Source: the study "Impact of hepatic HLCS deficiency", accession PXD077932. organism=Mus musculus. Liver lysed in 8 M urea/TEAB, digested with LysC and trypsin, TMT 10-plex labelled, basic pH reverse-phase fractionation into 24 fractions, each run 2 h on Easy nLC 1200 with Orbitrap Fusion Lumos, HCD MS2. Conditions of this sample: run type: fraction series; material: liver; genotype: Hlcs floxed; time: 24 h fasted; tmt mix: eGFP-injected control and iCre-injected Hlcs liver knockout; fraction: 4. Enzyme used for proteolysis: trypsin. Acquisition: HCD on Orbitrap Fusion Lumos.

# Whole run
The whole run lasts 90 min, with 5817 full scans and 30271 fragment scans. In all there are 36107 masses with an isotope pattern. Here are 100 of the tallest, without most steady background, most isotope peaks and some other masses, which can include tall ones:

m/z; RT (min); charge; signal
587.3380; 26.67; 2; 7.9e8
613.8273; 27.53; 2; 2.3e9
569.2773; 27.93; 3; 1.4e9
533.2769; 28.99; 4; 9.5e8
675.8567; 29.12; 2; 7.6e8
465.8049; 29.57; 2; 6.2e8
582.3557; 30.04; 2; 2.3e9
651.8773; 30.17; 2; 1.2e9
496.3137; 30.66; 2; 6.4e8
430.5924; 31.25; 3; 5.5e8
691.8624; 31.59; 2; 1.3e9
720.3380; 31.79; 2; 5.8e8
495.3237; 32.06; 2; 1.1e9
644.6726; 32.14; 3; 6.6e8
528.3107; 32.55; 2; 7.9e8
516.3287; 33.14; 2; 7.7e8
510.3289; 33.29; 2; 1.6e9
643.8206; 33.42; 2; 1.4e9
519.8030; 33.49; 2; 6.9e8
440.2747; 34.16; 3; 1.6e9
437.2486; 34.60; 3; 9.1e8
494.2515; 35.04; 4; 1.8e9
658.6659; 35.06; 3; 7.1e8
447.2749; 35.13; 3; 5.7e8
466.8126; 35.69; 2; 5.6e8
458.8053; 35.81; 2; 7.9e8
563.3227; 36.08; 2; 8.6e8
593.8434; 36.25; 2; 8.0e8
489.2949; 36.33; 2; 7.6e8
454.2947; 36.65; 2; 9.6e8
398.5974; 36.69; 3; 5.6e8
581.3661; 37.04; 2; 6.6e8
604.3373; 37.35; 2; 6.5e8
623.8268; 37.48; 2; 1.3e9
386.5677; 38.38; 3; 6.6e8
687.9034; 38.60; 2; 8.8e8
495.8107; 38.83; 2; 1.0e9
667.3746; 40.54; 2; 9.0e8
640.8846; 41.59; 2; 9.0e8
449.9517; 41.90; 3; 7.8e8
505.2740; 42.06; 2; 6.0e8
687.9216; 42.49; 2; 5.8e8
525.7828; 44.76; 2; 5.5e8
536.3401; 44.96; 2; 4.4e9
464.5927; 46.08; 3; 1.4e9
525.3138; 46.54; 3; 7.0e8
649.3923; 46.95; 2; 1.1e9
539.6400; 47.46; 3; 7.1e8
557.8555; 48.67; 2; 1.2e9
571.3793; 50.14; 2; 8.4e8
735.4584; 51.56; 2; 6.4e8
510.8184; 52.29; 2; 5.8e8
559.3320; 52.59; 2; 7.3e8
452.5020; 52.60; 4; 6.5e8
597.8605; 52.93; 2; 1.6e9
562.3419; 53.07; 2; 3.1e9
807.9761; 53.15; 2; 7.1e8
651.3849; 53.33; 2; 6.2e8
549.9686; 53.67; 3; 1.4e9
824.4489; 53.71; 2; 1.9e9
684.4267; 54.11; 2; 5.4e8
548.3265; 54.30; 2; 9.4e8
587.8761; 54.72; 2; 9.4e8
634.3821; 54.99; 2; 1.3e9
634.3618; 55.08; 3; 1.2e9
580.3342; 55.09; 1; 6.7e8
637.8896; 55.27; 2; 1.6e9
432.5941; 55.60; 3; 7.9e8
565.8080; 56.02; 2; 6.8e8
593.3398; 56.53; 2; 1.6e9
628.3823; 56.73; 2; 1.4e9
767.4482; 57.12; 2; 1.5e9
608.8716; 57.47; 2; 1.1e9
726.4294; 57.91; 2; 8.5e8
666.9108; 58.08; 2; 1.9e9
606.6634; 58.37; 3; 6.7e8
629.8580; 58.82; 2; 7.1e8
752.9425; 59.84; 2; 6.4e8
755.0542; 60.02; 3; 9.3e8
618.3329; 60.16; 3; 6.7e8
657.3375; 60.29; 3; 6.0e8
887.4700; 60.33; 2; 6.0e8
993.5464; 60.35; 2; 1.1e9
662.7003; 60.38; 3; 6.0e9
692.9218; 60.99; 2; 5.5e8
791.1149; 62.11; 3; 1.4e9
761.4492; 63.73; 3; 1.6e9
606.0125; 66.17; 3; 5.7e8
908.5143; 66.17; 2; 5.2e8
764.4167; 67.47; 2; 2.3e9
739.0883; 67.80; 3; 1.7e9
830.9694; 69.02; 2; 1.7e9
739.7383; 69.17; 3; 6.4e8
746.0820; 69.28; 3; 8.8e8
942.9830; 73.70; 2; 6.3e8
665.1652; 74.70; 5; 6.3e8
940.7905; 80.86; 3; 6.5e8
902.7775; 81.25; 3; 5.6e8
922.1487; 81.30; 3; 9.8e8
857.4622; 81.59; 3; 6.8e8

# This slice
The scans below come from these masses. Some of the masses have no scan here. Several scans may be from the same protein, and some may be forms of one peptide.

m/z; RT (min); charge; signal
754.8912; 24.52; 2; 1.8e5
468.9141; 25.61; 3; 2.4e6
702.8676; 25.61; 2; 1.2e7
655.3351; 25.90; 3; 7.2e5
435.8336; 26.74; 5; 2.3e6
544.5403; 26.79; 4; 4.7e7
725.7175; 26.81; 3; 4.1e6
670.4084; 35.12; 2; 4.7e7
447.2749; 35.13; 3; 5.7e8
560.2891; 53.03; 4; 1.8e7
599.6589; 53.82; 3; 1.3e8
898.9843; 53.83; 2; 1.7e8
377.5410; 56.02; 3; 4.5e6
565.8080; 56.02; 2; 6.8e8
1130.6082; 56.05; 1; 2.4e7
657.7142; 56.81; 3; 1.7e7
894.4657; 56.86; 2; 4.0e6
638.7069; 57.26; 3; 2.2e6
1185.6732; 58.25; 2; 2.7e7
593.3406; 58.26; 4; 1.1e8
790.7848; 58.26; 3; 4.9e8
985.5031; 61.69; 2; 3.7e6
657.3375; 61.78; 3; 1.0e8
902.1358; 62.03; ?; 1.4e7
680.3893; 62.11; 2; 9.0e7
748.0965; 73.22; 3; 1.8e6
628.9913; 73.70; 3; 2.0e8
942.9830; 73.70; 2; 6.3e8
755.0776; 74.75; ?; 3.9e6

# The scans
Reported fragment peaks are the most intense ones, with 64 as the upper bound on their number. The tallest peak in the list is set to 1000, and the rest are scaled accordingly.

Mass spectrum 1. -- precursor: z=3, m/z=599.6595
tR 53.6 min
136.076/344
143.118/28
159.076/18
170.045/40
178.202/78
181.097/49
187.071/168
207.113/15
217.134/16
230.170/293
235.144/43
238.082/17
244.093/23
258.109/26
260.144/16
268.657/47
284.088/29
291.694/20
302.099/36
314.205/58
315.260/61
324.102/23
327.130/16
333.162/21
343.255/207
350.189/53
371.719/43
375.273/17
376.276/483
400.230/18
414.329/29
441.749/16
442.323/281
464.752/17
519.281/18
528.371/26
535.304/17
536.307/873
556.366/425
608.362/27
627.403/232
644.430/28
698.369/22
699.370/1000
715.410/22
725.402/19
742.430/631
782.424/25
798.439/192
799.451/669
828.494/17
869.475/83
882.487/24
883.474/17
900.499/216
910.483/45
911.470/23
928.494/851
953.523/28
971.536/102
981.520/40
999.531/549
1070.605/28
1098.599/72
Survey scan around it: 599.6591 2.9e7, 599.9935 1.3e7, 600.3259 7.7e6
Peak identities: y(1) +K[+229.1629] at 376.276 | y(2) +C[+57.0215] at 536.307 | y(2)^2 at 268.657 | y(3) +Y at 699.370 | y(3)^2 at 350.189 | y(4) +V at 798.439 | y(5) +A at 869.475 | b(1) +[+229.1629]-L at 343.255 | b(2) +V at 442.323 | b(3) +N at 556.366 | b(4) +A at 627.403 | b(5) +D at 742.430 | b(6) +G at 799.451 | b(7) +E at 928.494 | b(8) +A at 999.531 | b(9) +V at 1098.599 | y(2)-NH3 at 519.281 | y(2)-NH3^2 at 260.144 | b(5)-NH3 at 725.402 | b(6)-NH3 at 782.424 | b(7)-H2O at 910.483 | b(7)-NH3 at 911.470 | b(8)-H2O at 981.520 | a(1) at 315.260 | a(2) at 414.329 | a(3) at 528.371 | a(7) at 900.499 | a(8) at 971.536 | a(9) at 1070.605 | int AD-CO at 159.076 | int AD at 187.071 | int ADG at 244.093 | int GEA at 258.109 | int DGE-H2O at 284.088 | int DGE at 302.099 | int YC[+57.0215] at 324.102 | imm(Y) at 136.076 | tag ion at 230.170
Best candidate: [+229.1629]-LVNADGEAVYC[+57.0215]K[+229.1629]
Reliability: confident
Protein: Catalase (Cat, P24270)

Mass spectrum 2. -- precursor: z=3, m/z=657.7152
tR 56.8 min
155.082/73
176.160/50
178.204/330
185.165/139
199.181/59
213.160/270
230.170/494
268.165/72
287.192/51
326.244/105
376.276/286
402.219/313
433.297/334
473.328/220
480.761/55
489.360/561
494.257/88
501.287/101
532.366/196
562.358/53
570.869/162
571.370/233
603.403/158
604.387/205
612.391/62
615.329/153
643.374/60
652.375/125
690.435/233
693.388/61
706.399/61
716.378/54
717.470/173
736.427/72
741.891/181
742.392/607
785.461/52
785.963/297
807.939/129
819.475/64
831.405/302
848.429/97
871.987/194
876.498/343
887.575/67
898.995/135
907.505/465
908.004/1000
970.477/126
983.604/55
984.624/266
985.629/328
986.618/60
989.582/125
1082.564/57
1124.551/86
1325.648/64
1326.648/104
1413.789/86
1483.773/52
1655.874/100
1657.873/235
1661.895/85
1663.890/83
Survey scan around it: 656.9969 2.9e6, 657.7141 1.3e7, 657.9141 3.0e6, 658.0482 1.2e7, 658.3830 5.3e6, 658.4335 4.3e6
Peak identities: y(1) +K[+229.1629] at 376.276 | y(2) +L at 489.360 | y(3) +D at 604.387 | y(4) +L at 717.470 | y(6) +GL at 887.575 | y(7) +P at 984.624 | y(8)^2 +R at 570.869 | y(12)^2 at 785.461 | b(1) +[+229.1629]-G at 287.192 | b(2) +D at 402.219 | b(3) +V at 501.287 | b(4) +N at 615.329 | b(5) +T at 716.378 | b(6) +D at 831.405 | b(7)^2 +R at 494.257 | b(12)^2 at 741.891 | y(8)-NH3^2 at 562.358 | b(7)-NH3 at 970.477 | b(9)-NH3 at 1124.551 | int PGL at 268.165 | tag ion at 230.170 | y(7) M+1 at 985.629
Best candidate: [+229.1629]-GDVNTDRPGLLDLK[+229.1629]
Reliability: confident
Protein: Acyl-CoA-binding protein (Dbi, P31786)

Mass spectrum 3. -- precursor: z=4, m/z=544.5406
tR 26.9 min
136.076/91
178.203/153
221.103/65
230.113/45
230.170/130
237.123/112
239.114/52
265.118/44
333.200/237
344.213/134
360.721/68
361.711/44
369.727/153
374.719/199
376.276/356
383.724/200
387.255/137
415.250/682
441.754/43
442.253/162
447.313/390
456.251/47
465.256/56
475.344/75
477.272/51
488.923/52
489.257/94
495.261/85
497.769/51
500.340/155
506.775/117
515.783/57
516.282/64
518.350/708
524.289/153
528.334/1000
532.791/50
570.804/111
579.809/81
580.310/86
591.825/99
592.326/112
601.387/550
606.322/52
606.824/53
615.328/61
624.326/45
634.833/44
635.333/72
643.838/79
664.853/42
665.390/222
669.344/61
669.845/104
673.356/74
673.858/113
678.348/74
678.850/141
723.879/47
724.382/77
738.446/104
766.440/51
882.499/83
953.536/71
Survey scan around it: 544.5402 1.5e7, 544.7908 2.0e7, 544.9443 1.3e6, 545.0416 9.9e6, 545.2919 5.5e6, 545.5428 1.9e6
Peak identities: y(1) +K[+229.1629] at 376.276 | y(2) +A at 447.313 | y(3) +A at 518.350 | b(1) +[+229.1629]-N at 344.213 | b(2) +A at 415.250 | b(3) +I at 528.334 | b(4) +H at 665.390 | b(4)^2 at 333.200 | b(5) +T at 766.440 | b(5)^2 at 383.724 | b(6)^2 +Y at 465.256 | b(7)^2 +T at 515.783 | b(8)^2 +Q at 579.809 | b(9)^2 +A at 615.328 | b(10)^2 +G at 643.838 | y(4)-CH4SO at 601.387 | y(7)-CH4SO at 882.499 | y(8)-CH4SO at 953.536 | b(5)-H2O^2 at 374.719 | b(6)-H2O^2 at 456.251 | b(7)-H2O^2 at 506.775 | b(8)-H2O^2 at 570.804 | b(9)-H2O^2 at 606.322 | b(10)-H2O^2 at 634.833 | b(11)-H2O^2 at 678.348 | a(2) at 387.255 | a(3) at 500.340 | a(5) at 738.446 | int HT-H2O at 221.103 | int TQ at 230.113 | int TY-CO at 237.123 | int HT at 239.114 | int TY at 265.118 | imm(Y) at 136.076 | tag ion at 230.170 | b(7)^2 M+1 at 516.282 | b(8)^2 M+1 at 580.310 | b(9)-H2O^2 M+1 at 606.824
Best candidate: [+229.1629]-NAIHTYTQAGSHM[+15.9949]AAK[+229.1629]
Reliability: confident
Protein: Catalase (Cat, P24270)

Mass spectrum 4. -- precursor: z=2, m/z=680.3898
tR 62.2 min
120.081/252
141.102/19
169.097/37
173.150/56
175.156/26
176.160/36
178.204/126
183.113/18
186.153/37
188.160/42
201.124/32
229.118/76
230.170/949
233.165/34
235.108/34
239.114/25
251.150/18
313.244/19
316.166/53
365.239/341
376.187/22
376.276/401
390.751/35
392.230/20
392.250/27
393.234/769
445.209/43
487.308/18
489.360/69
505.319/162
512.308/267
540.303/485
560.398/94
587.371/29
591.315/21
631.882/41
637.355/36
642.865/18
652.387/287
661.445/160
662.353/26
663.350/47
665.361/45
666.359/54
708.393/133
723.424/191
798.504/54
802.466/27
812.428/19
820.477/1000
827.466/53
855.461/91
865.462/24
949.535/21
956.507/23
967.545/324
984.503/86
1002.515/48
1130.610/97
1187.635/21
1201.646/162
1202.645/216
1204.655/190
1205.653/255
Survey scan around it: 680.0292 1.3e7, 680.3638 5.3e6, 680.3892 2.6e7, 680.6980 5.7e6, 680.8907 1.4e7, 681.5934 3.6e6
Peak identities: y(1) +K[+229.1629] at 376.276 | y(2) +E at 505.319 | y(3) +F at 652.387 | y(4) +A at 723.424 | y(5) +P at 820.477 | y(6) +F at 967.545 | b(1) +[+229.1629]-Y at 393.234 | b(2) +F at 540.303 | b(3) +P at 637.355 | b(4) +A at 708.393 | b(5) +F at 855.461 | b(6) +E at 984.503 | y(2)-H2O at 487.308 | y(5)-H2O at 802.466 | y(6)-H2O at 949.535 | a(1) at 365.239 | a(2) at 512.308 | a(5) at 827.466 | a(6) at 956.507 | int PA-CO at 141.102 | int PA at 169.097 | int FPA at 316.166 | int PAFE at 445.209 | imm(F) at 120.081 | tag ion at 230.170
Best candidate: [+229.1629]-YFPAFEK[+229.1629]
Reliability: confident
Protein: Glutathione S-transferase A3 (Gsta3, P30115)

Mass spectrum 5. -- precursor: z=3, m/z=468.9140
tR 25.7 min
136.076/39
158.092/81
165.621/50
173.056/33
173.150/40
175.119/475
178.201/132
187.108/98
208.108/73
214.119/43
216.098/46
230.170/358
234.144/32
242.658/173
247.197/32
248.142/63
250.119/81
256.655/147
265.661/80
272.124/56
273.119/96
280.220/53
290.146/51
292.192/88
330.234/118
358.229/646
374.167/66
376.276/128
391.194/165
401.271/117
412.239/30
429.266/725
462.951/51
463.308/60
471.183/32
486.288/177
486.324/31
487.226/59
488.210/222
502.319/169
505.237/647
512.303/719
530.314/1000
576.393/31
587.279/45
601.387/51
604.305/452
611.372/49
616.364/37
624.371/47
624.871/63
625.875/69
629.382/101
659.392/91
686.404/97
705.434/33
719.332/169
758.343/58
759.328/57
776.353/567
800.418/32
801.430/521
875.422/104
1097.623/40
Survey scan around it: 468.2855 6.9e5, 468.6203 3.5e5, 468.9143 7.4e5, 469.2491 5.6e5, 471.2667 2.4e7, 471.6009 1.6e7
Peak identities: y(1) +R at 175.119 | y(2) +D at 290.146 | y(3) +T at 391.194 | y(4) +N at 505.237 | y(5) +V at 604.305 | y(6) +D at 719.332 | y(7) +G at 776.353 | y(8) +V at 875.422 | b(1) +[+229.1629]-Q at 358.229 | b(2) +A at 429.266 | b(3) +T at 530.314 | b(4) +V at 629.382 | b(5) +G at 686.404 | b(6) +D at 801.430 | y(1)-NH3 at 158.092 | y(2)-NH3 at 273.119 | y(3)-NH3 at 374.167 | y(4)-H2O at 487.226 | y(4)-NH3 at 488.210 | y(5)-NH3 at 587.279 | y(7)-H2O at 758.343 | y(7)-NH3 at 759.328 | b(2)-NH3 at 412.239 | b(3)-H2O at 512.303 | b(4)-H2O at 611.372 | a(1) at 330.234 | a(2) at 401.271 | a(3) at 502.319 | a(4) at 601.387 | int GD at 173.056 | int VN at 214.119 | int NT at 216.098 | int VGD at 272.124 | tag ion at 230.170
Best candidate: [+229.1629]-QATVGDVNTDR
Reliability: confident
Protein: Acyl-CoA-binding protein (Dbi, P31786)

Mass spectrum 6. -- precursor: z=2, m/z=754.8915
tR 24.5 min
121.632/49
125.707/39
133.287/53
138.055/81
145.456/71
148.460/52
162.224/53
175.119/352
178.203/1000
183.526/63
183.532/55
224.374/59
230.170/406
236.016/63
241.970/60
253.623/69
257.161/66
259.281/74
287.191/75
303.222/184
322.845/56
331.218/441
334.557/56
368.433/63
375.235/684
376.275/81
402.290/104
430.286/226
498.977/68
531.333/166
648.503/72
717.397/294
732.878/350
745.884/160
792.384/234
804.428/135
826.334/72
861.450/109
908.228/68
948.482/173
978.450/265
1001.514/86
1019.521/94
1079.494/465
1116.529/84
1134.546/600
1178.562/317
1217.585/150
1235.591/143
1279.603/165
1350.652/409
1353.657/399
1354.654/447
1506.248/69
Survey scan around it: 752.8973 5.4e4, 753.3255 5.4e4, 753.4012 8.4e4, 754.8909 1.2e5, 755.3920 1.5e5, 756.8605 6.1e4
Peak identities: y(1) +R at 175.119 | y(3) +TV at 375.235 | y(8) at 792.384 | y(10) +GE at 978.450 | y(11) +T at 1079.494 | y(12) +V at 1178.562 | b(1) +[+229.1629]-T at 331.218 | b(2) +V at 430.286 | b(3) +T at 531.333 | b(5) +GE at 717.397 | b(6) +S at 804.428 | b(7) +G at 861.450 | b(8) +S at 948.482 | b(9) +A at 1019.521 | b(10) +D at 1134.546 | b(11) +T at 1235.591 | y(2)-NH3 at 257.161 | b(9)-H2O at 1001.514 | b(10)-H2O at 1116.529 | b(11)-H2O at 1217.585 | a(1) at 303.222 | a(2) at 402.290 | precursor-H2O^2 at 745.884 | tag ion at 230.170
Best candidate: [+229.1629]-TVTGESGSADTVR
Reliability: confident
Protein: Catalase (Cat, P24270)

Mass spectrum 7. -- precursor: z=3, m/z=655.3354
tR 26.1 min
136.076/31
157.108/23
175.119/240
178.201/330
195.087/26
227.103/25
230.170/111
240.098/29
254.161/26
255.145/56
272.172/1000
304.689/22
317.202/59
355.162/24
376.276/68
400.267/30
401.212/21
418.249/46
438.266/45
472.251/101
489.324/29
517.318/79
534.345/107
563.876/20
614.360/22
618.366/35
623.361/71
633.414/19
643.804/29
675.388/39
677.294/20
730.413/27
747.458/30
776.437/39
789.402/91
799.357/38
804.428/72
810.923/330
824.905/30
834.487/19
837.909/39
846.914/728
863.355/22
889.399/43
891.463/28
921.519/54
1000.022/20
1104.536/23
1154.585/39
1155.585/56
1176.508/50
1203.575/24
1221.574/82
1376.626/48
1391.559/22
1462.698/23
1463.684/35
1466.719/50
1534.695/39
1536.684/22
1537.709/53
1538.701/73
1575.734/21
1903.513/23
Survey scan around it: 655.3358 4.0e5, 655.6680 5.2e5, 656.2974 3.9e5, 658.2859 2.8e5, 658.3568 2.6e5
Peak identities: y(1) +R at 175.119 | y(2) +P at 272.172 | b(1) +[+229.1629]-S at 317.202 | b(2) +T at 418.249 | b(3) +V at 517.318 | b(4) +T at 618.366 | b(5) +G at 675.388 | b(6) +E at 804.428 | b(7) +S at 891.463 | b(11) at 1221.574 | b(14)^2 +TVR at 789.402 | b(15)^2 +D at 846.914 | y(1)-H2O at 157.108 | y(2)-H2O at 254.161 | y(2)-NH3 at 255.145 | b(11)-H2O at 1203.575 | b(15)-H2O^2 at 837.909 | a(3) at 489.324 | a(6) at 776.437 | int DTVR at 472.251 | tag ion at 230.170
Best candidate: [+229.1629]-STVTGESGSADTVRDPR
Reliability: confident
Protein: Catalase (Cat, P24270)

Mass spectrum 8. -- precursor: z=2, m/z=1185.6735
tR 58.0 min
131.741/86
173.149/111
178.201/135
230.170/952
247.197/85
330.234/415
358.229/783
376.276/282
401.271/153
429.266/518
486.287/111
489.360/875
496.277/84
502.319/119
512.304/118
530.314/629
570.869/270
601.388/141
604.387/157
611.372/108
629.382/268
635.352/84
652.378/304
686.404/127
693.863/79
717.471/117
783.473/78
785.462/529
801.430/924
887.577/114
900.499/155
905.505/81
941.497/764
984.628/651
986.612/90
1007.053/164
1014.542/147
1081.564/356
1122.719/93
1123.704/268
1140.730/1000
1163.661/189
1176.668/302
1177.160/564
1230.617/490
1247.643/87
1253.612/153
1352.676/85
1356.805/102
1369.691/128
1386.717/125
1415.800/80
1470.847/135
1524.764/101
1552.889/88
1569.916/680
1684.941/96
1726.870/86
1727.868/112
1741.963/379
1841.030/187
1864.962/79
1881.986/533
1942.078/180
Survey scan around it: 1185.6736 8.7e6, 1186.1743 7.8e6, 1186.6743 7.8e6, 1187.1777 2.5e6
Relative to scan 2, the neutral mass is about 399.21 Da heavier. The peaks in common include that scan's y(1), y(2), y(3), y(4), y(6), y(7) and y(12)^2. Shifted by that mass: that scan's b(1) to 686.404 (b(5) here), b(2) to 801.430 (b(6) here), b(3) to 900.499 (b(7) here), b(4) to 1014.542 (b(8) here), b(6) to 1230.617 (b(10) here).
Peak identities: y(1) +K[+229.1629] at 376.276 | y(2) +L at 489.360 | y(3) +D at 604.387 | y(4) +L at 717.471 | y(6) +GL at 887.577 | y(7) +P at 984.628 | y(8) +R at 1140.730 | y(10) +TD at 1356.805 | y(11) +N at 1470.847 | y(12) +V at 1569.916 | y(12)^2 at 785.462 | y(13) +D at 1684.941 | y(14) +G at 1741.963 | y(15) +V at 1841.030 | y(16) +T at 1942.078 | y(17)^2 +A at 1007.053 | b(1) +[+229.1629]-Q at 358.229 | b(2) +A at 429.266 | b(3) +T at 530.314 | b(4) +V at 629.382 | b(5) +G at 686.404 | b(6) +D at 801.430 | b(7) +V at 900.499 | b(8) +N at 1014.542 | b(10) +TD at 1230.617 | b(11) +R at 1386.717 | b(11)^2 at 693.863 | b(16) at 1881.986 | b(16)^2 at 941.497 | y(8)-H2O at 1122.719 | y(8)-NH3 at 1123.704 | y(12)-NH3 at 1552.889 | b(3)-H2O at 512.304 | b(4)-H2O at 611.372 | b(11)-NH3 at 1369.691 | b(16)-NH3 at 1864.962 | a(1) at 330.234 | a(2) at 401.271 | a(3) at 502.319 | a(4) at 601.388 | precursor-H2O^2 at 1176.668 | precursor-NH3^2 at 1177.160 | int PGLLD at 496.277 | tag ion at 230.170
Best candidate: [+229.1629]-QATVGDVNTDRPGLLDLK[+229.1629]
Reliability: confident
Protein: Acyl-CoA-binding protein (Dbi, P31786)

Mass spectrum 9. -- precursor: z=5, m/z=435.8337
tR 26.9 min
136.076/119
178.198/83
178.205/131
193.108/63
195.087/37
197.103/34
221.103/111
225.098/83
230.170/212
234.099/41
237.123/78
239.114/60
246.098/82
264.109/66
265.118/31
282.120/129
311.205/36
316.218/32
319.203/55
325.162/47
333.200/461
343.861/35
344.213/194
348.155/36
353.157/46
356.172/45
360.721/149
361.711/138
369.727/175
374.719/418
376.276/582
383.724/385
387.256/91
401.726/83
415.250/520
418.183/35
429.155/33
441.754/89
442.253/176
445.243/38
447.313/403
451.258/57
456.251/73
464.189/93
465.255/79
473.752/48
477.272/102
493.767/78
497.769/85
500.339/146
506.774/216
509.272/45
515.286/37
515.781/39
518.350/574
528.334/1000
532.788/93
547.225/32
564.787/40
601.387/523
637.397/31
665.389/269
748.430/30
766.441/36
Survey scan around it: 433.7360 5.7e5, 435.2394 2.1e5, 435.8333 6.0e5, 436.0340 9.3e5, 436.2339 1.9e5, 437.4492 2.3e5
Same neutral mass as scan 3, in a different charge state and at about the same time. The peaks in common include scan 3's b(4)^2, b(5), b(5)^2, b(6)^2, b(7)^2, y(1), y(2) and y(3).
Peak identities: y(1) +K[+229.1629] at 376.276 | y(2) +A at 447.313 | y(3) +A at 518.350 | y(5)^2 +HM[+15.9949] at 401.726 | y(6)^2 +S at 445.243 | y(7)^2 +G at 473.752 | y(8)^2 +A at 509.272 | b(1) +[+229.1629]-N at 344.213 | b(2) +A at 415.250 | b(3) +I at 528.334 | b(4) +H at 665.389 | b(4)^2 at 333.200 | b(5) +T at 766.441 | b(5)^2 at 383.724 | b(6)^2 +Y at 465.255 | b(7)^2 +T at 515.781 | y(4)-CH4SO at 601.387 | y(5)-CH4SO^2 at 369.727 | y(7)-CH4SO^2 at 441.754 | y(8)-CH4SO^2 at 477.272 | y(9)-NH3^2 at 564.787 | b(5)-H2O at 748.430 | b(5)-H2O^2 at 374.719 | b(6)-H2O^2 at 456.251 | b(7)-H2O^2 at 506.774 | a(1) at 316.218 | a(2) at 387.256 | a(3) at 500.339 | a(4) at 637.397 | int SH-CO at 197.103 | int HT-H2O at 221.103 | int SH at 225.098 | int TY-CO at 237.123 | int HT at 239.114 | int GSH-H2O at 264.109 | int TY at 265.118 | int GSH at 282.120 | int AGSH at 353.157 | int GSHM[+15.9949] at 429.155 | imm(Y) at 136.076 | tag ion at 230.170
Best candidate: [+229.1629]-NAIHTYTQAGSHM[+15.9949]AAK[+229.1629]
Reliability: confident
Protein: Catalase (Cat, P24270)

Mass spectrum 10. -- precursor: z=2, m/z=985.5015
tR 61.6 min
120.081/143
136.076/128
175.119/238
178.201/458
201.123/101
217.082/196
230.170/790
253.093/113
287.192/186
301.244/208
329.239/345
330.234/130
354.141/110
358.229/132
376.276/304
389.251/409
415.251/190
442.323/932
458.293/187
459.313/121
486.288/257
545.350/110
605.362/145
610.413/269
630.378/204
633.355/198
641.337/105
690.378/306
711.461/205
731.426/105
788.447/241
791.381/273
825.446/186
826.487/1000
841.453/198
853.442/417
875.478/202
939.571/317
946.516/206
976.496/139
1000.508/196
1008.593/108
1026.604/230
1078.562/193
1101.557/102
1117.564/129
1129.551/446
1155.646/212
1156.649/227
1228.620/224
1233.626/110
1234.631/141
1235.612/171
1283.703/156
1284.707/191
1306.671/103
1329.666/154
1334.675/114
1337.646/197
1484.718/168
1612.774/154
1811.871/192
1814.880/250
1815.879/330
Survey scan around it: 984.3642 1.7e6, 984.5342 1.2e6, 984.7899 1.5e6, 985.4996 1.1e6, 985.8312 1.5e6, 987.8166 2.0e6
Peak identities: y(1) +R at 175.119 | y(3) +IT at 389.251 | y(5) +HD at 641.337 | y(7) +VT at 841.453 | y(9) +FE at 1117.564 | y(11) +GY at 1337.646 | y(12) +F at 1484.718 | y(14) +GA at 1612.774 | b(1) +[+229.1629]-G at 287.192 | b(2) +A at 358.229 | b(3) +G at 415.251 | b(4) +A at 486.288 | b(5) +F at 633.355 | b(6) +G at 690.378 | b(7) +Y at 853.442 | b(8) +F at 1000.508 | b(9) +E at 1129.551 | b(10) +V at 1228.620 | b(11) +T at 1329.666 | b(13)^2 +HD at 791.381 | a(2) at 330.234 | a(4) at 458.293 | a(5) at 605.362 | a(7) at 825.446 | a(9) at 1101.557 | precursor-H2O^2 at 976.496 | int THD at 354.141 | imm(F) at 120.081 | imm(Y) at 136.076 | tag ion at 230.170
Best candidate: [+229.1629]-GAGAFGYFEVTHDITR
Reliability: confident
Protein: Catalase (Cat, P24270)
Further peaks fit a co-eluting peptide: [+229.1629]-VIPATDLSEQISTAGTEASGTGNM[+15.9949]K[+229.1629] (3+), giving y(1) at 376.276 | b(2) at 442.323 | b(4) at 610.413 | b(5) at 711.461 | b(6) at 826.487 | b(7) at 939.571 | b(8) at 1026.604 | b(9) at 1155.646 | b(10) at 1283.703

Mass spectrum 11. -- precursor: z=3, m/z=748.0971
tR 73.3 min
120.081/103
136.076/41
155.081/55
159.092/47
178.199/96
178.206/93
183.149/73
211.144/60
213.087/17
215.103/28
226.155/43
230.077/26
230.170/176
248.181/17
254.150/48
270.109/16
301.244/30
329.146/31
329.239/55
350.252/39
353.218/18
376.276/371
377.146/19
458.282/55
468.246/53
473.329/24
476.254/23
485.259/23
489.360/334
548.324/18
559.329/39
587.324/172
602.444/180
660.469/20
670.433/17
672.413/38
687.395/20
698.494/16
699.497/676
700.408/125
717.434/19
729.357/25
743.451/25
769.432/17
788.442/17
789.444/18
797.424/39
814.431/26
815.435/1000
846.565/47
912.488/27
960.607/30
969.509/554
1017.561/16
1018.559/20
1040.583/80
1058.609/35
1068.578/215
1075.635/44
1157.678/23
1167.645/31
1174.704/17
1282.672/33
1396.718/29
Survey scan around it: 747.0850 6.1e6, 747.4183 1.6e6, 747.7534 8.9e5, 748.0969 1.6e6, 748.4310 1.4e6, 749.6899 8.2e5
Peak identities: y(1) +K[+229.1629] at 376.276 | y(2) +L at 489.360 | y(3) +L at 602.444 | y(4) +P at 699.497 | y(4)^2 at 350.252 | y(5) +F at 846.565 | y(6) +N at 960.607 | y(7) +D at 1075.635 | y(8) +V at 1174.704 | b(1) +[+229.1629]-V at 329.239 | b(2) +E at 458.282 | b(3) +E at 587.324 | b(4) +L at 700.408 | b(5) +D at 815.435 | b(6) +P at 912.488 | b(7) +G at 969.509 | b(8) +V at 1068.578 | b(9) +V at 1167.645 | b(10) +D at 1282.672 | b(11) +N at 1396.718 | y(7)-NH3 at 1058.609 | y(8)-NH3 at 1157.678 | b(5)-H2O at 797.424 | a(1) at 301.244 | a(3) at 559.329 | a(4) at 672.413 | a(8) at 1040.583 | int PG at 155.081 | int PL-CO at 183.149 | int PL at 211.144 | int DP at 213.087 | int VD at 215.103 | int DN at 230.077 | int PGV at 254.150 | int DPG at 270.109 | int VDN at 329.146 | int PGVV at 353.218 | int DNF at 377.146 | int PGVVD at 468.246 | imm(F) at 120.081 | tag ion at 230.170
Best candidate: [+229.1629]-VEELDPGVVDNFPLLK[+229.1629]
Reliability: confident
Protein: Glutathione S-transferase A3 (Gsta3, P30115)

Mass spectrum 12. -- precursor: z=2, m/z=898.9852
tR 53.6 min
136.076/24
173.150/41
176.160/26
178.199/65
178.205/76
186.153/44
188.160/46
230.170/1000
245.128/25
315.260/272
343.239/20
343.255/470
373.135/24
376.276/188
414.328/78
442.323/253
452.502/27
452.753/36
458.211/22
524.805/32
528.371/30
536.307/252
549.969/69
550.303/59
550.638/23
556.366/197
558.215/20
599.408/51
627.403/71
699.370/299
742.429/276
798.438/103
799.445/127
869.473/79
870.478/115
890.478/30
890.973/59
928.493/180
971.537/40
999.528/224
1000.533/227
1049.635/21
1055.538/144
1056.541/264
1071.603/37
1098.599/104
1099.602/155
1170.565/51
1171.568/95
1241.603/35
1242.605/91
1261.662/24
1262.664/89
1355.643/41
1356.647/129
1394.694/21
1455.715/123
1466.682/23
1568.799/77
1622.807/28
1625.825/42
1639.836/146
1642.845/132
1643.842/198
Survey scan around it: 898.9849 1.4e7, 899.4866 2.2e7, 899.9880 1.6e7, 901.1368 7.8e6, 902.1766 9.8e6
The same neutral mass as scan 1, at another charge and at about the same time. Shared peaks include scan 1's b(7), b(8), b(9), y(1), y(2), y(3), y(4) and y(5).
Peak identities: y(1) +K[+229.1629] at 376.276 | y(2) +C[+57.0215] at 536.307 | y(3) +Y at 699.370 | y(4) +V at 798.438 | y(5) +A at 869.473 | y(7) +GE at 1055.538 | y(8) +D at 1170.565 | y(9) +A at 1241.603 | y(10) +N at 1355.643 | b(1) +[+229.1629]-L at 343.255 | b(2) +V at 442.323 | b(3) +N at 556.366 | b(4) +A at 627.403 | b(5) +D at 742.429 | b(6) +G at 799.445 | b(7) +E at 928.493 | b(8) +A at 999.528 | b(9) +V at 1098.599 | b(10) +Y at 1261.662 | a(1) at 315.260 | a(2) at 414.328 | a(3) at 528.371 | a(4) at 599.408 | a(8) at 971.537 | precursor-NH3^2 at 890.478 | int ADGE at 373.135 | imm(Y) at 136.076 | tag ion at 230.170 | precursor-NH3^2 M+1 at 890.973 | b(8) M+1 at 1000.533
Best candidate: [+229.1629]-LVNADGEAVYC[+57.0215]K[+229.1629]
Reliability: confident
Protein: Catalase (Cat, P24270)

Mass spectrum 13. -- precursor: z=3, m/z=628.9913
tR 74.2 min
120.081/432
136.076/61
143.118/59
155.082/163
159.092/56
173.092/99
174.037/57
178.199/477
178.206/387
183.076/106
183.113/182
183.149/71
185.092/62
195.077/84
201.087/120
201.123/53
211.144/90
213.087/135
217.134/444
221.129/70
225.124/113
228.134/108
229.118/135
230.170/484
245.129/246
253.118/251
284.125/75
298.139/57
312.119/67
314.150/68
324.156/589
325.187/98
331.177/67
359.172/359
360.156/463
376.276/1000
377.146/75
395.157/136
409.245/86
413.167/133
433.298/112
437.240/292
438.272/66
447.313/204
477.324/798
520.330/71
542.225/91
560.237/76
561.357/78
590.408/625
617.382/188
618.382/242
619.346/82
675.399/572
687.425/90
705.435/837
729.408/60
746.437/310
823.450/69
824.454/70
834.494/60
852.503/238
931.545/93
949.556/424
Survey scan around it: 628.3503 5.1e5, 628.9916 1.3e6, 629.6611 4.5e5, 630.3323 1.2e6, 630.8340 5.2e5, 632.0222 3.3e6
Peak identities: y(1) +K[+229.1629] at 376.276 | y(2) +T at 477.324 | y(3) +L at 590.408 | y(4) +D at 705.435 | y(5) +F at 852.503 | y(6) +P at 949.556 | b(2) +EA at 201.087 | y(4)-H2O at 687.425 | y(5)-H2O at 834.494 | y(6)-H2O at 931.545 | b(2)-H2O at 183.076 | b(3)-H2O at 312.119 | b(4)-H2O at 413.167 | b(5)-H2O at 560.237 | a(2) at 173.092 | int PFN at 359.172 | int PFD at 360.156 | imm(F) at 120.081 | tag ion at 230.170
Best candidate: EAETFPFNPFDLTK[+229.1629]
Reliability: confident
Protein: Catalase (Cat, P24270)

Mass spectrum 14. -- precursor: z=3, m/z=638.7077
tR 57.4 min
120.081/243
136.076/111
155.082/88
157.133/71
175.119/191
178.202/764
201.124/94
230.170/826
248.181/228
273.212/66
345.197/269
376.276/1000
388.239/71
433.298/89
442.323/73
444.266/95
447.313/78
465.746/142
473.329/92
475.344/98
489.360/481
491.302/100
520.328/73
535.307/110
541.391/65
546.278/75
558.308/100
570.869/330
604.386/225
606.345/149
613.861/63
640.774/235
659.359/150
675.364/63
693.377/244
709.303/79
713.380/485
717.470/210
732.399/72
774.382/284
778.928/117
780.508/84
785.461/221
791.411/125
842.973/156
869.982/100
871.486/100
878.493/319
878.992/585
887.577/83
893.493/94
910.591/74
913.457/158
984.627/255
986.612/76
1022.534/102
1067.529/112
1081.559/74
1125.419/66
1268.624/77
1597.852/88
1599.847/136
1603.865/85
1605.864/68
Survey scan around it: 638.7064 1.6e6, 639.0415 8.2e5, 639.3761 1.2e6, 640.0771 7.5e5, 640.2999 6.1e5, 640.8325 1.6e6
Against scan 2, this peptide measures about 57.02 Da lighter. Shared peaks include scan 2's y(1), y(2), y(3), y(4), y(6), y(7), y(8)^2 and y(12)^2. Moved by the same mass: scan 2's b(2) to 345.197 (b(1) here), b(3) to 444.266 (b(2) here), b(4) to 558.308 (b(3) here), b(5) to 659.359 (b(4) here), b(6) to 774.382 (b(5) here).
Peak identities: y(1) +K[+229.1629] at 376.276 | y(2) +L at 489.360 | y(3) +D at 604.386 | y(4) +L at 717.470 | y(6) +GL at 887.577 | y(7) +P at 984.627 | y(8)^2 +R at 570.869 | y(12)^2 at 785.461 | b(1) +[+229.1629]-D at 345.197 | b(2) +V at 444.266 | b(3) +N at 558.308 | b(4) +T at 659.359 | b(5) +D at 774.382 | b(6)^2 +R at 465.746 | b(11)^2 at 713.380 | b(6)-NH3 at 913.457 | b(8)-NH3 at 1067.529 | tag ion at 230.170
Best candidate: [+229.1629]-DVNTDRPGLLDLK[+229.1629]
Reliability: confident
Protein: Acyl-CoA-binding protein (Dbi, P31786)

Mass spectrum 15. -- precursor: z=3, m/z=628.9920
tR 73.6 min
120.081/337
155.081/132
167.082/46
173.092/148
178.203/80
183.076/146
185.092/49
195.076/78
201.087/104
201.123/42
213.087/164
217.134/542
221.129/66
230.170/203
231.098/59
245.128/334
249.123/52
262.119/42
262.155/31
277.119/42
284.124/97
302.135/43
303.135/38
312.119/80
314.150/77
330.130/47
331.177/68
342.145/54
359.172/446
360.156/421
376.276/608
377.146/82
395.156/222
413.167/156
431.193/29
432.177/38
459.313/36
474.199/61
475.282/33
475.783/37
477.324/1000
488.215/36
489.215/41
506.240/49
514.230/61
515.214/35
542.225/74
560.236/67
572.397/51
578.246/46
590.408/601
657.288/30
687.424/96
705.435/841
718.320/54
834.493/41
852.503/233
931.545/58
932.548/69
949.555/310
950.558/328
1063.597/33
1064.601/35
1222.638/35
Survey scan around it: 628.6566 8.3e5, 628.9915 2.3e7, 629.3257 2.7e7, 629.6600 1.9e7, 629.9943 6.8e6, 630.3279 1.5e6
The same precursor as scan 13. Recurring here: scan 13's b(2), y(1), y(2), y(3), y(4), y(5) and y(6).
Peak identities: y(1) +K[+229.1629] at 376.276 | y(2) +T at 477.324 | y(3) +L at 590.408 | y(4) +D at 705.435 | y(5) +F at 852.503 | y(6) +P at 949.555 | y(6)^2 at 475.282 | y(7) +N at 1063.597 | b(2) +EA at 201.087 | b(3) +E at 330.130 | b(5) +TF at 578.246 | y(2)-H2O at 459.313 | y(3)-H2O at 572.397 | y(4)-H2O at 687.424 | y(5)-H2O at 834.493 | y(6)-H2O at 931.545 | b(2)-H2O at 183.076 | b(3)-H2O at 312.119 | b(4)-H2O at 413.167 | b(5)-H2O at 560.236 | b(6)-H2O at 657.288 | a(2) at 173.092 | a(3) at 302.135 | int ET-H2O at 213.087 | int FP-CO at 217.134 | int TF-CO at 221.129 | int ET at 231.098 | int FP at 245.128 | int TF at 249.123 | int FN at 262.119 | int PFN at 359.172 | int PFD at 360.156 | int NPFD at 474.199 | int FPFN at 506.240 | int PFNPFD at 718.320 | imm(F) at 120.081 | tag ion at 230.170 | y(6)^2 M+1 at 475.783 | y(6) M+1 at 950.558 | y(7) M+1 at 1064.601
Best candidate: EAETFPFNPFDLTK[+229.1629]
Reliability: confident
Protein: Catalase (Cat, P24270)

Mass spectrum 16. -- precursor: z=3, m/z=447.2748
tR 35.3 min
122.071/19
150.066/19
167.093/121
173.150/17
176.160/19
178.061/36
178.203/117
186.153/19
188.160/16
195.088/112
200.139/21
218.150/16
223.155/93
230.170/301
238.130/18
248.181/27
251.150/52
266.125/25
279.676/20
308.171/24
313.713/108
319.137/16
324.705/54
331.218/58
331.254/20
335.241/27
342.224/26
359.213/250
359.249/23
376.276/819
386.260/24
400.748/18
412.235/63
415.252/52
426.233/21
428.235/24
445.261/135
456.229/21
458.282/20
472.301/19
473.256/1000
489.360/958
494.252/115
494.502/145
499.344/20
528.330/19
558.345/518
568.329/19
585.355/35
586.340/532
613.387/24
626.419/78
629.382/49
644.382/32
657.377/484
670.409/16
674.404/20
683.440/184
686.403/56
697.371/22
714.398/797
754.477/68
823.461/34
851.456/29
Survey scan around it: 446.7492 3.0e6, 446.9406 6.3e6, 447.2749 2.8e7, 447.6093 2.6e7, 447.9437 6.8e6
Peak identities: y(1) +K[+229.1629] at 376.276 | y(2) +L at 489.360 | y(3) +H at 626.419 | y(3)^2 at 313.713 | y(4) +G at 683.440 | y(4)^2 at 342.224 | y(5) +A at 754.477 | b(1) +[+229.1629]-E at 359.213 | b(2) +N at 473.256 | b(3) +I at 586.340 | b(4) +A at 657.377 | b(5) +G at 714.398 | b(6) +H at 851.456 | b(6)^2 at 426.233 | y(1)-NH3 at 359.249 | b(2)-NH3 at 456.229 | b(3)-H2O at 568.329 | b(5)-NH3 at 697.371 | a(1) at 331.218 | a(2) at 445.261 | a(3) at 558.345 | a(4) at 629.382 | a(5) at 686.403 | a(6) at 823.461 | precursor^2 at 670.409 | int GH-CO at 167.093 | int GH at 195.088 | int HL-CO at 223.155 | int HL at 251.150 | int AGH at 266.125 | int GHL at 308.171 | tag ion at 230.170
Best candidate: [+229.1629]-ENIAGHLK[+229.1629]
Reliability: confident
Protein: Catalase (Cat, P24270)

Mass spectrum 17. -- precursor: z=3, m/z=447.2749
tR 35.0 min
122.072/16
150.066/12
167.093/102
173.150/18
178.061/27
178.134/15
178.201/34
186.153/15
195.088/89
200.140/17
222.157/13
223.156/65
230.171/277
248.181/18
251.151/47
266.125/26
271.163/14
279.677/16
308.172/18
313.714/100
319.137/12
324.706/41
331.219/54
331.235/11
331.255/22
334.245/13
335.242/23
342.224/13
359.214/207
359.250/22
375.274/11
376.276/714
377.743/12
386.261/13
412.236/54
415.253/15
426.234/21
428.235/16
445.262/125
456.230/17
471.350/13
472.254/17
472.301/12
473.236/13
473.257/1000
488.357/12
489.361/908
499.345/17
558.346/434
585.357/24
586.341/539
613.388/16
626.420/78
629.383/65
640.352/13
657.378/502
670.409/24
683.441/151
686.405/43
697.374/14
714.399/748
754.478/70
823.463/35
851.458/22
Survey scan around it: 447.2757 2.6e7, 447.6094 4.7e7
The same precursor as scan 16 and at about the same time. The peaks in common include scan 16's b(6)^2, y(1), y(2), y(3), y(3)^2, y(4), y(4)^2 and y(5).
Peak identities: y(1) +K[+229.1629] at 376.276 | y(2) +L at 489.361 | y(3) +H at 626.420 | y(3)^2 at 313.714 | y(4) +G at 683.441 | y(4)^2 at 342.224 | y(5) +A at 754.478 | y(5)^2 at 377.743 | b(1) +[+229.1629]-E at 359.214 | b(2) +N at 473.257 | b(3) +I at 586.341 | b(4) +A at 657.378 | b(5) +G at 714.399 | b(6) +H at 851.458 | b(6)^2 at 426.234 | y(1)-NH3 at 359.250 | y(2)-H2O at 471.350 | b(2)-NH3 at 456.230 | b(4)-NH3 at 640.352 | b(5)-NH3 at 697.374 | a(1) at 331.219 | a(2) at 445.262 | a(3) at 558.346 | a(4) at 629.383 | a(5) at 686.405 | a(6) at 823.463 | precursor^2 at 670.409 | int GH-CO at 167.093 | int GH at 195.088 | int HL-CO at 223.156 | int HL at 251.151 | int AGH at 266.125 | int GHL at 308.172 | tag ion at 230.171
Best candidate: [+229.1629]-ENIAGHLK[+229.1629]
Reliability: confident
Protein: Catalase (Cat, P24270)

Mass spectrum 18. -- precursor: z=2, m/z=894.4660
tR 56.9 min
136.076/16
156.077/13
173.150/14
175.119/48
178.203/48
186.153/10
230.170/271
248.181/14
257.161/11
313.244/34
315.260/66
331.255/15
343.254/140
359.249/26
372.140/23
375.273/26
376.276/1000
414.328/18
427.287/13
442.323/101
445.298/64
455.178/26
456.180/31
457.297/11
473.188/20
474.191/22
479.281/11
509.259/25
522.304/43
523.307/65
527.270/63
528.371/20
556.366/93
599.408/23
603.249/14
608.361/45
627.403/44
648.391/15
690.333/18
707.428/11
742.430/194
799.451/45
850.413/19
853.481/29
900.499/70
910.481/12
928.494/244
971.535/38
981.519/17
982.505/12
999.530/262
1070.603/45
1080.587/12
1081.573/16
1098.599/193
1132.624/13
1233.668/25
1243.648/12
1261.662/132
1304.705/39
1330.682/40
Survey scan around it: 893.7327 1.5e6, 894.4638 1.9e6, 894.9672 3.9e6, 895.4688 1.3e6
Against scan 12, this peptide measures about 9.04 Da lighter. Shared peaks include scan 12's b(4), b(5), b(6), b(7), b(8), b(9), b(10) and y(1). Moved by the same mass: scan 12's y(2) to 527.270, y(3) to 690.333.
Peak identities: y(1) +K[+229.1629] at 376.276 | y(2) +C[+47.9847] at 527.270 | y(3) +Y at 690.333 | b(1) +[+229.1629]-L at 343.254 | b(2) +V at 442.323 | b(3) +N at 556.366 | b(4) +A at 627.403 | b(5) +D at 742.430 | b(6) +G at 799.451 | b(7) +E at 928.494 | b(8) +A at 999.530 | b(9) +V at 1098.599 | b(10) +Y at 1261.662 | y(1)-NH3 at 359.249 | y(2)-H2O at 509.259 | b(7)-H2O at 910.481 | b(8)-H2O at 981.519 | b(8)-NH3 at 982.505 | b(9)-H2O at 1080.587 | b(9)-NH3 at 1081.573 | b(10)-H2O at 1243.648 | a(1) at 315.260 | a(2) at 414.328 | a(3) at 528.371 | a(4) at 599.408 | a(7) at 900.499 | a(8) at 971.535 | a(9) at 1070.603 | a(10) at 1233.668 | imm(Y) at 136.076 | tag ion at 230.170
Best candidate: [+229.1629]-LVNADGEAVYC[+47.9847]K[+229.1629]
Reliability: probable
Protein: Catalase (Cat, P24270)

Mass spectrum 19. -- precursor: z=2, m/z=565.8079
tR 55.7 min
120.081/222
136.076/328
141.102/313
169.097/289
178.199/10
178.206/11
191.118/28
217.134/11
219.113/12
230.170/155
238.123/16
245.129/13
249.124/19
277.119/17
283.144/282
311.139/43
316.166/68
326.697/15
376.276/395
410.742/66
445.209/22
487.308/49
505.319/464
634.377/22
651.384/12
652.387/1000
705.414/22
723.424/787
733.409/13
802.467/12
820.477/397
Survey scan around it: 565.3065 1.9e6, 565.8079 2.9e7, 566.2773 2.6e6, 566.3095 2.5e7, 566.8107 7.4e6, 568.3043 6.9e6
Relative to scan 4, the neutral mass is about 229.16 Da lighter. The peaks in common include that scan's y(1), y(2), y(3), y(4) and y(5). Shifted by that mass: that scan's b(2) to 311.139.
Peak identities: y(1) +K[+229.1629] at 376.276 | y(2) +E at 505.319 | y(3) +F at 652.387 | y(4) +A at 723.424 | y(5) +P at 820.477 | y(5)^2 at 410.742 | b(2) +YF at 311.139 | y(2)-H2O at 487.308 | y(3)-H2O at 634.377 | y(4)-H2O at 705.414 | y(5)-H2O at 802.467 | a(2) at 283.144 | int PA-CO at 141.102 | int PA at 169.097 | int AF-CO at 191.118 | int FP-CO at 217.134 | int AF at 219.113 | int FP at 245.129 | int FE-CO at 249.124 | int FE at 277.119 | int FPA at 316.166 | int PAFE at 445.209 | imm(F) at 120.081 | imm(Y) at 136.076 | tag ion at 230.170
Best candidate: YFPAFEK[+229.1629]
Reliability: confident
Protein: Glutathione S-transferase A3 (Gsta3, P30115)

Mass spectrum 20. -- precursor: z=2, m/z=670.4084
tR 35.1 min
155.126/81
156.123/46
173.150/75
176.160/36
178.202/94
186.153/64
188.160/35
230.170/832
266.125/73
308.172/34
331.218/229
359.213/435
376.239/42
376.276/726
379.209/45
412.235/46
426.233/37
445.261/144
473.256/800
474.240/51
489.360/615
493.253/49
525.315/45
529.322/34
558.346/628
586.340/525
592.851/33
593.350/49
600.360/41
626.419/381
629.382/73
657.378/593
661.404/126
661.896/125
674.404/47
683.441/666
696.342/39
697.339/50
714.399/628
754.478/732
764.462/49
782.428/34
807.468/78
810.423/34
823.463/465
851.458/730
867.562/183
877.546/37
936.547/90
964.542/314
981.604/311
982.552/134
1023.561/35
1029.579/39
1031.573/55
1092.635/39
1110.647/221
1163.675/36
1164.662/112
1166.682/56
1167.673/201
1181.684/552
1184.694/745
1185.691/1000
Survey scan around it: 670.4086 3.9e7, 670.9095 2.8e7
Same neutral mass as scan 16, in a different charge state and at about the same time. The peaks in common include that scan's b(5), b(6), b(6)^2, y(1), y(2), y(3), y(4) and y(5).
Peak identities: y(1) +K[+229.1629] at 376.276 | y(2) +L at 489.360 | y(3) +H at 626.419 | y(4) +G at 683.441 | y(5) +A at 754.478 | y(6) +I at 867.562 | y(7) +N at 981.604 | b(1) +[+229.1629]-E at 359.213 | b(2) +N at 473.256 | b(3) +I at 586.340 | b(4) +A at 657.378 | b(5) +G at 714.399 | b(6) +H at 851.458 | b(6)^2 at 426.233 | b(7) +L at 964.542 | a(1) at 331.218 | a(2) at 445.261 | a(3) at 558.346 | a(4) at 629.382 | a(6) at 823.463 | a(7) at 936.547 | precursor-H2O^2 at 661.404 | precursor-NH3^2 at 661.896 | int AGH at 266.125 | int GHL at 308.172 | int IAGH at 379.209 | tag ion at 230.170
Best candidate: [+229.1629]-ENIAGHLK[+229.1629]
Reliability: confident
Protein: Catalase (Cat, P24270)

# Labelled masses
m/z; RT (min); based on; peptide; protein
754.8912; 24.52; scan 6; [+229.1629]-TVTGESGSADTVR; Cat
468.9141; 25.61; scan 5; [+229.1629]-QATVGDVNTDR; Dbi
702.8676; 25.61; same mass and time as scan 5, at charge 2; [+229.1629]-QATVGDVNTDR; Dbi
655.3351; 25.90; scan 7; [+229.1629]-STVTGESGSADTVRDPR; Cat
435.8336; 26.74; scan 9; [+229.1629]-NAIHTYTQAGSHM[+15.9949]AAK[+229.1629]; Cat
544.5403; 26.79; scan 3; [+229.1629]-NAIHTYTQAGSHM[+15.9949]AAK[+229.1629]; Cat
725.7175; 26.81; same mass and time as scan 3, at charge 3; [+229.1629]-NAIHTYTQAGSHM[+15.9949]AAK[+229.1629]; Cat
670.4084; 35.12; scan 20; [+229.1629]-ENIAGHLK[+229.1629]; Cat
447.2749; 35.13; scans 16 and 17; [+229.1629]-ENIAGHLK[+229.1629]; Cat
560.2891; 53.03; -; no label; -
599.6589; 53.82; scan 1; [+229.1629]-LVNADGEAVYC[+57.0215]K[+229.1629]; Cat
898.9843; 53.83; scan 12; [+229.1629]-LVNADGEAVYC[+57.0215]K[+229.1629]; Cat
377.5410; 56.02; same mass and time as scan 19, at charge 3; YFPAFEK[+229.1629]; Gsta3
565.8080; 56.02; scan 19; YFPAFEK[+229.1629]; Gsta3
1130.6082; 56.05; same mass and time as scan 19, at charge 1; YFPAFEK[+229.1629]; Gsta3
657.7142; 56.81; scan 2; [+229.1629]-GDVNTDRPGLLDLK[+229.1629]; Dbi
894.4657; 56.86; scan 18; [+229.1629]-LVNADGEAVYC[+47.9847]K[+229.1629]; Cat
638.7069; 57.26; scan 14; [+229.1629]-DVNTDRPGLLDLK[+229.1629]; Dbi
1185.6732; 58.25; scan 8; [+229.1629]-QATVGDVNTDRPGLLDLK[+229.1629]; Dbi
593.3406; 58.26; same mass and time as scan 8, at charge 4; [+229.1629]-QATVGDVNTDRPGLLDLK[+229.1629]; Dbi
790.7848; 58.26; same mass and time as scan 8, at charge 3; [+229.1629]-QATVGDVNTDRPGLLDLK[+229.1629]; Dbi
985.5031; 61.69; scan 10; [+229.1629]-GAGAFGYFEVTHDITR; Cat
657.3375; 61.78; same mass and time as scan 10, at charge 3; [+229.1629]-GAGAFGYFEVTHDITR; Cat
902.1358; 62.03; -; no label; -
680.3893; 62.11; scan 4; [+229.1629]-YFPAFEK[+229.1629]; Gsta3
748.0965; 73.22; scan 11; [+229.1629]-VEELDPGVVDNFPLLK[+229.1629]; Gsta3
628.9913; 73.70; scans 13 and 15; EAETFPFNPFDLTK[+229.1629]; Cat
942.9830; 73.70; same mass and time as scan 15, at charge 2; EAETFPFNPFDLTK[+229.1629]; Cat
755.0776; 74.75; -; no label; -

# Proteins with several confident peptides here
- Scans 1, 3, 6, 7, 9, 10, 12, 13, 15, 16, 17, 18 and 20: 7 peptides of Catalase (Cat, P24270). These scans cover residues 78-93, 114-130, 222-233, 288-301, 461-468 and 507-522 of its 527 residues.
- Scans 2, 5, 8 and 14: 4 peptides of Acyl-CoA-binding protein (Dbi, P31786). These scans cover residues 34-51 of its 87 residues.
- Scans 4, 11 and 19: 2 peptides of Glutathione S-transferase A3 (Gsta3, P30115). These scans cover residues 132-138 and 167-182 of its 221 residues.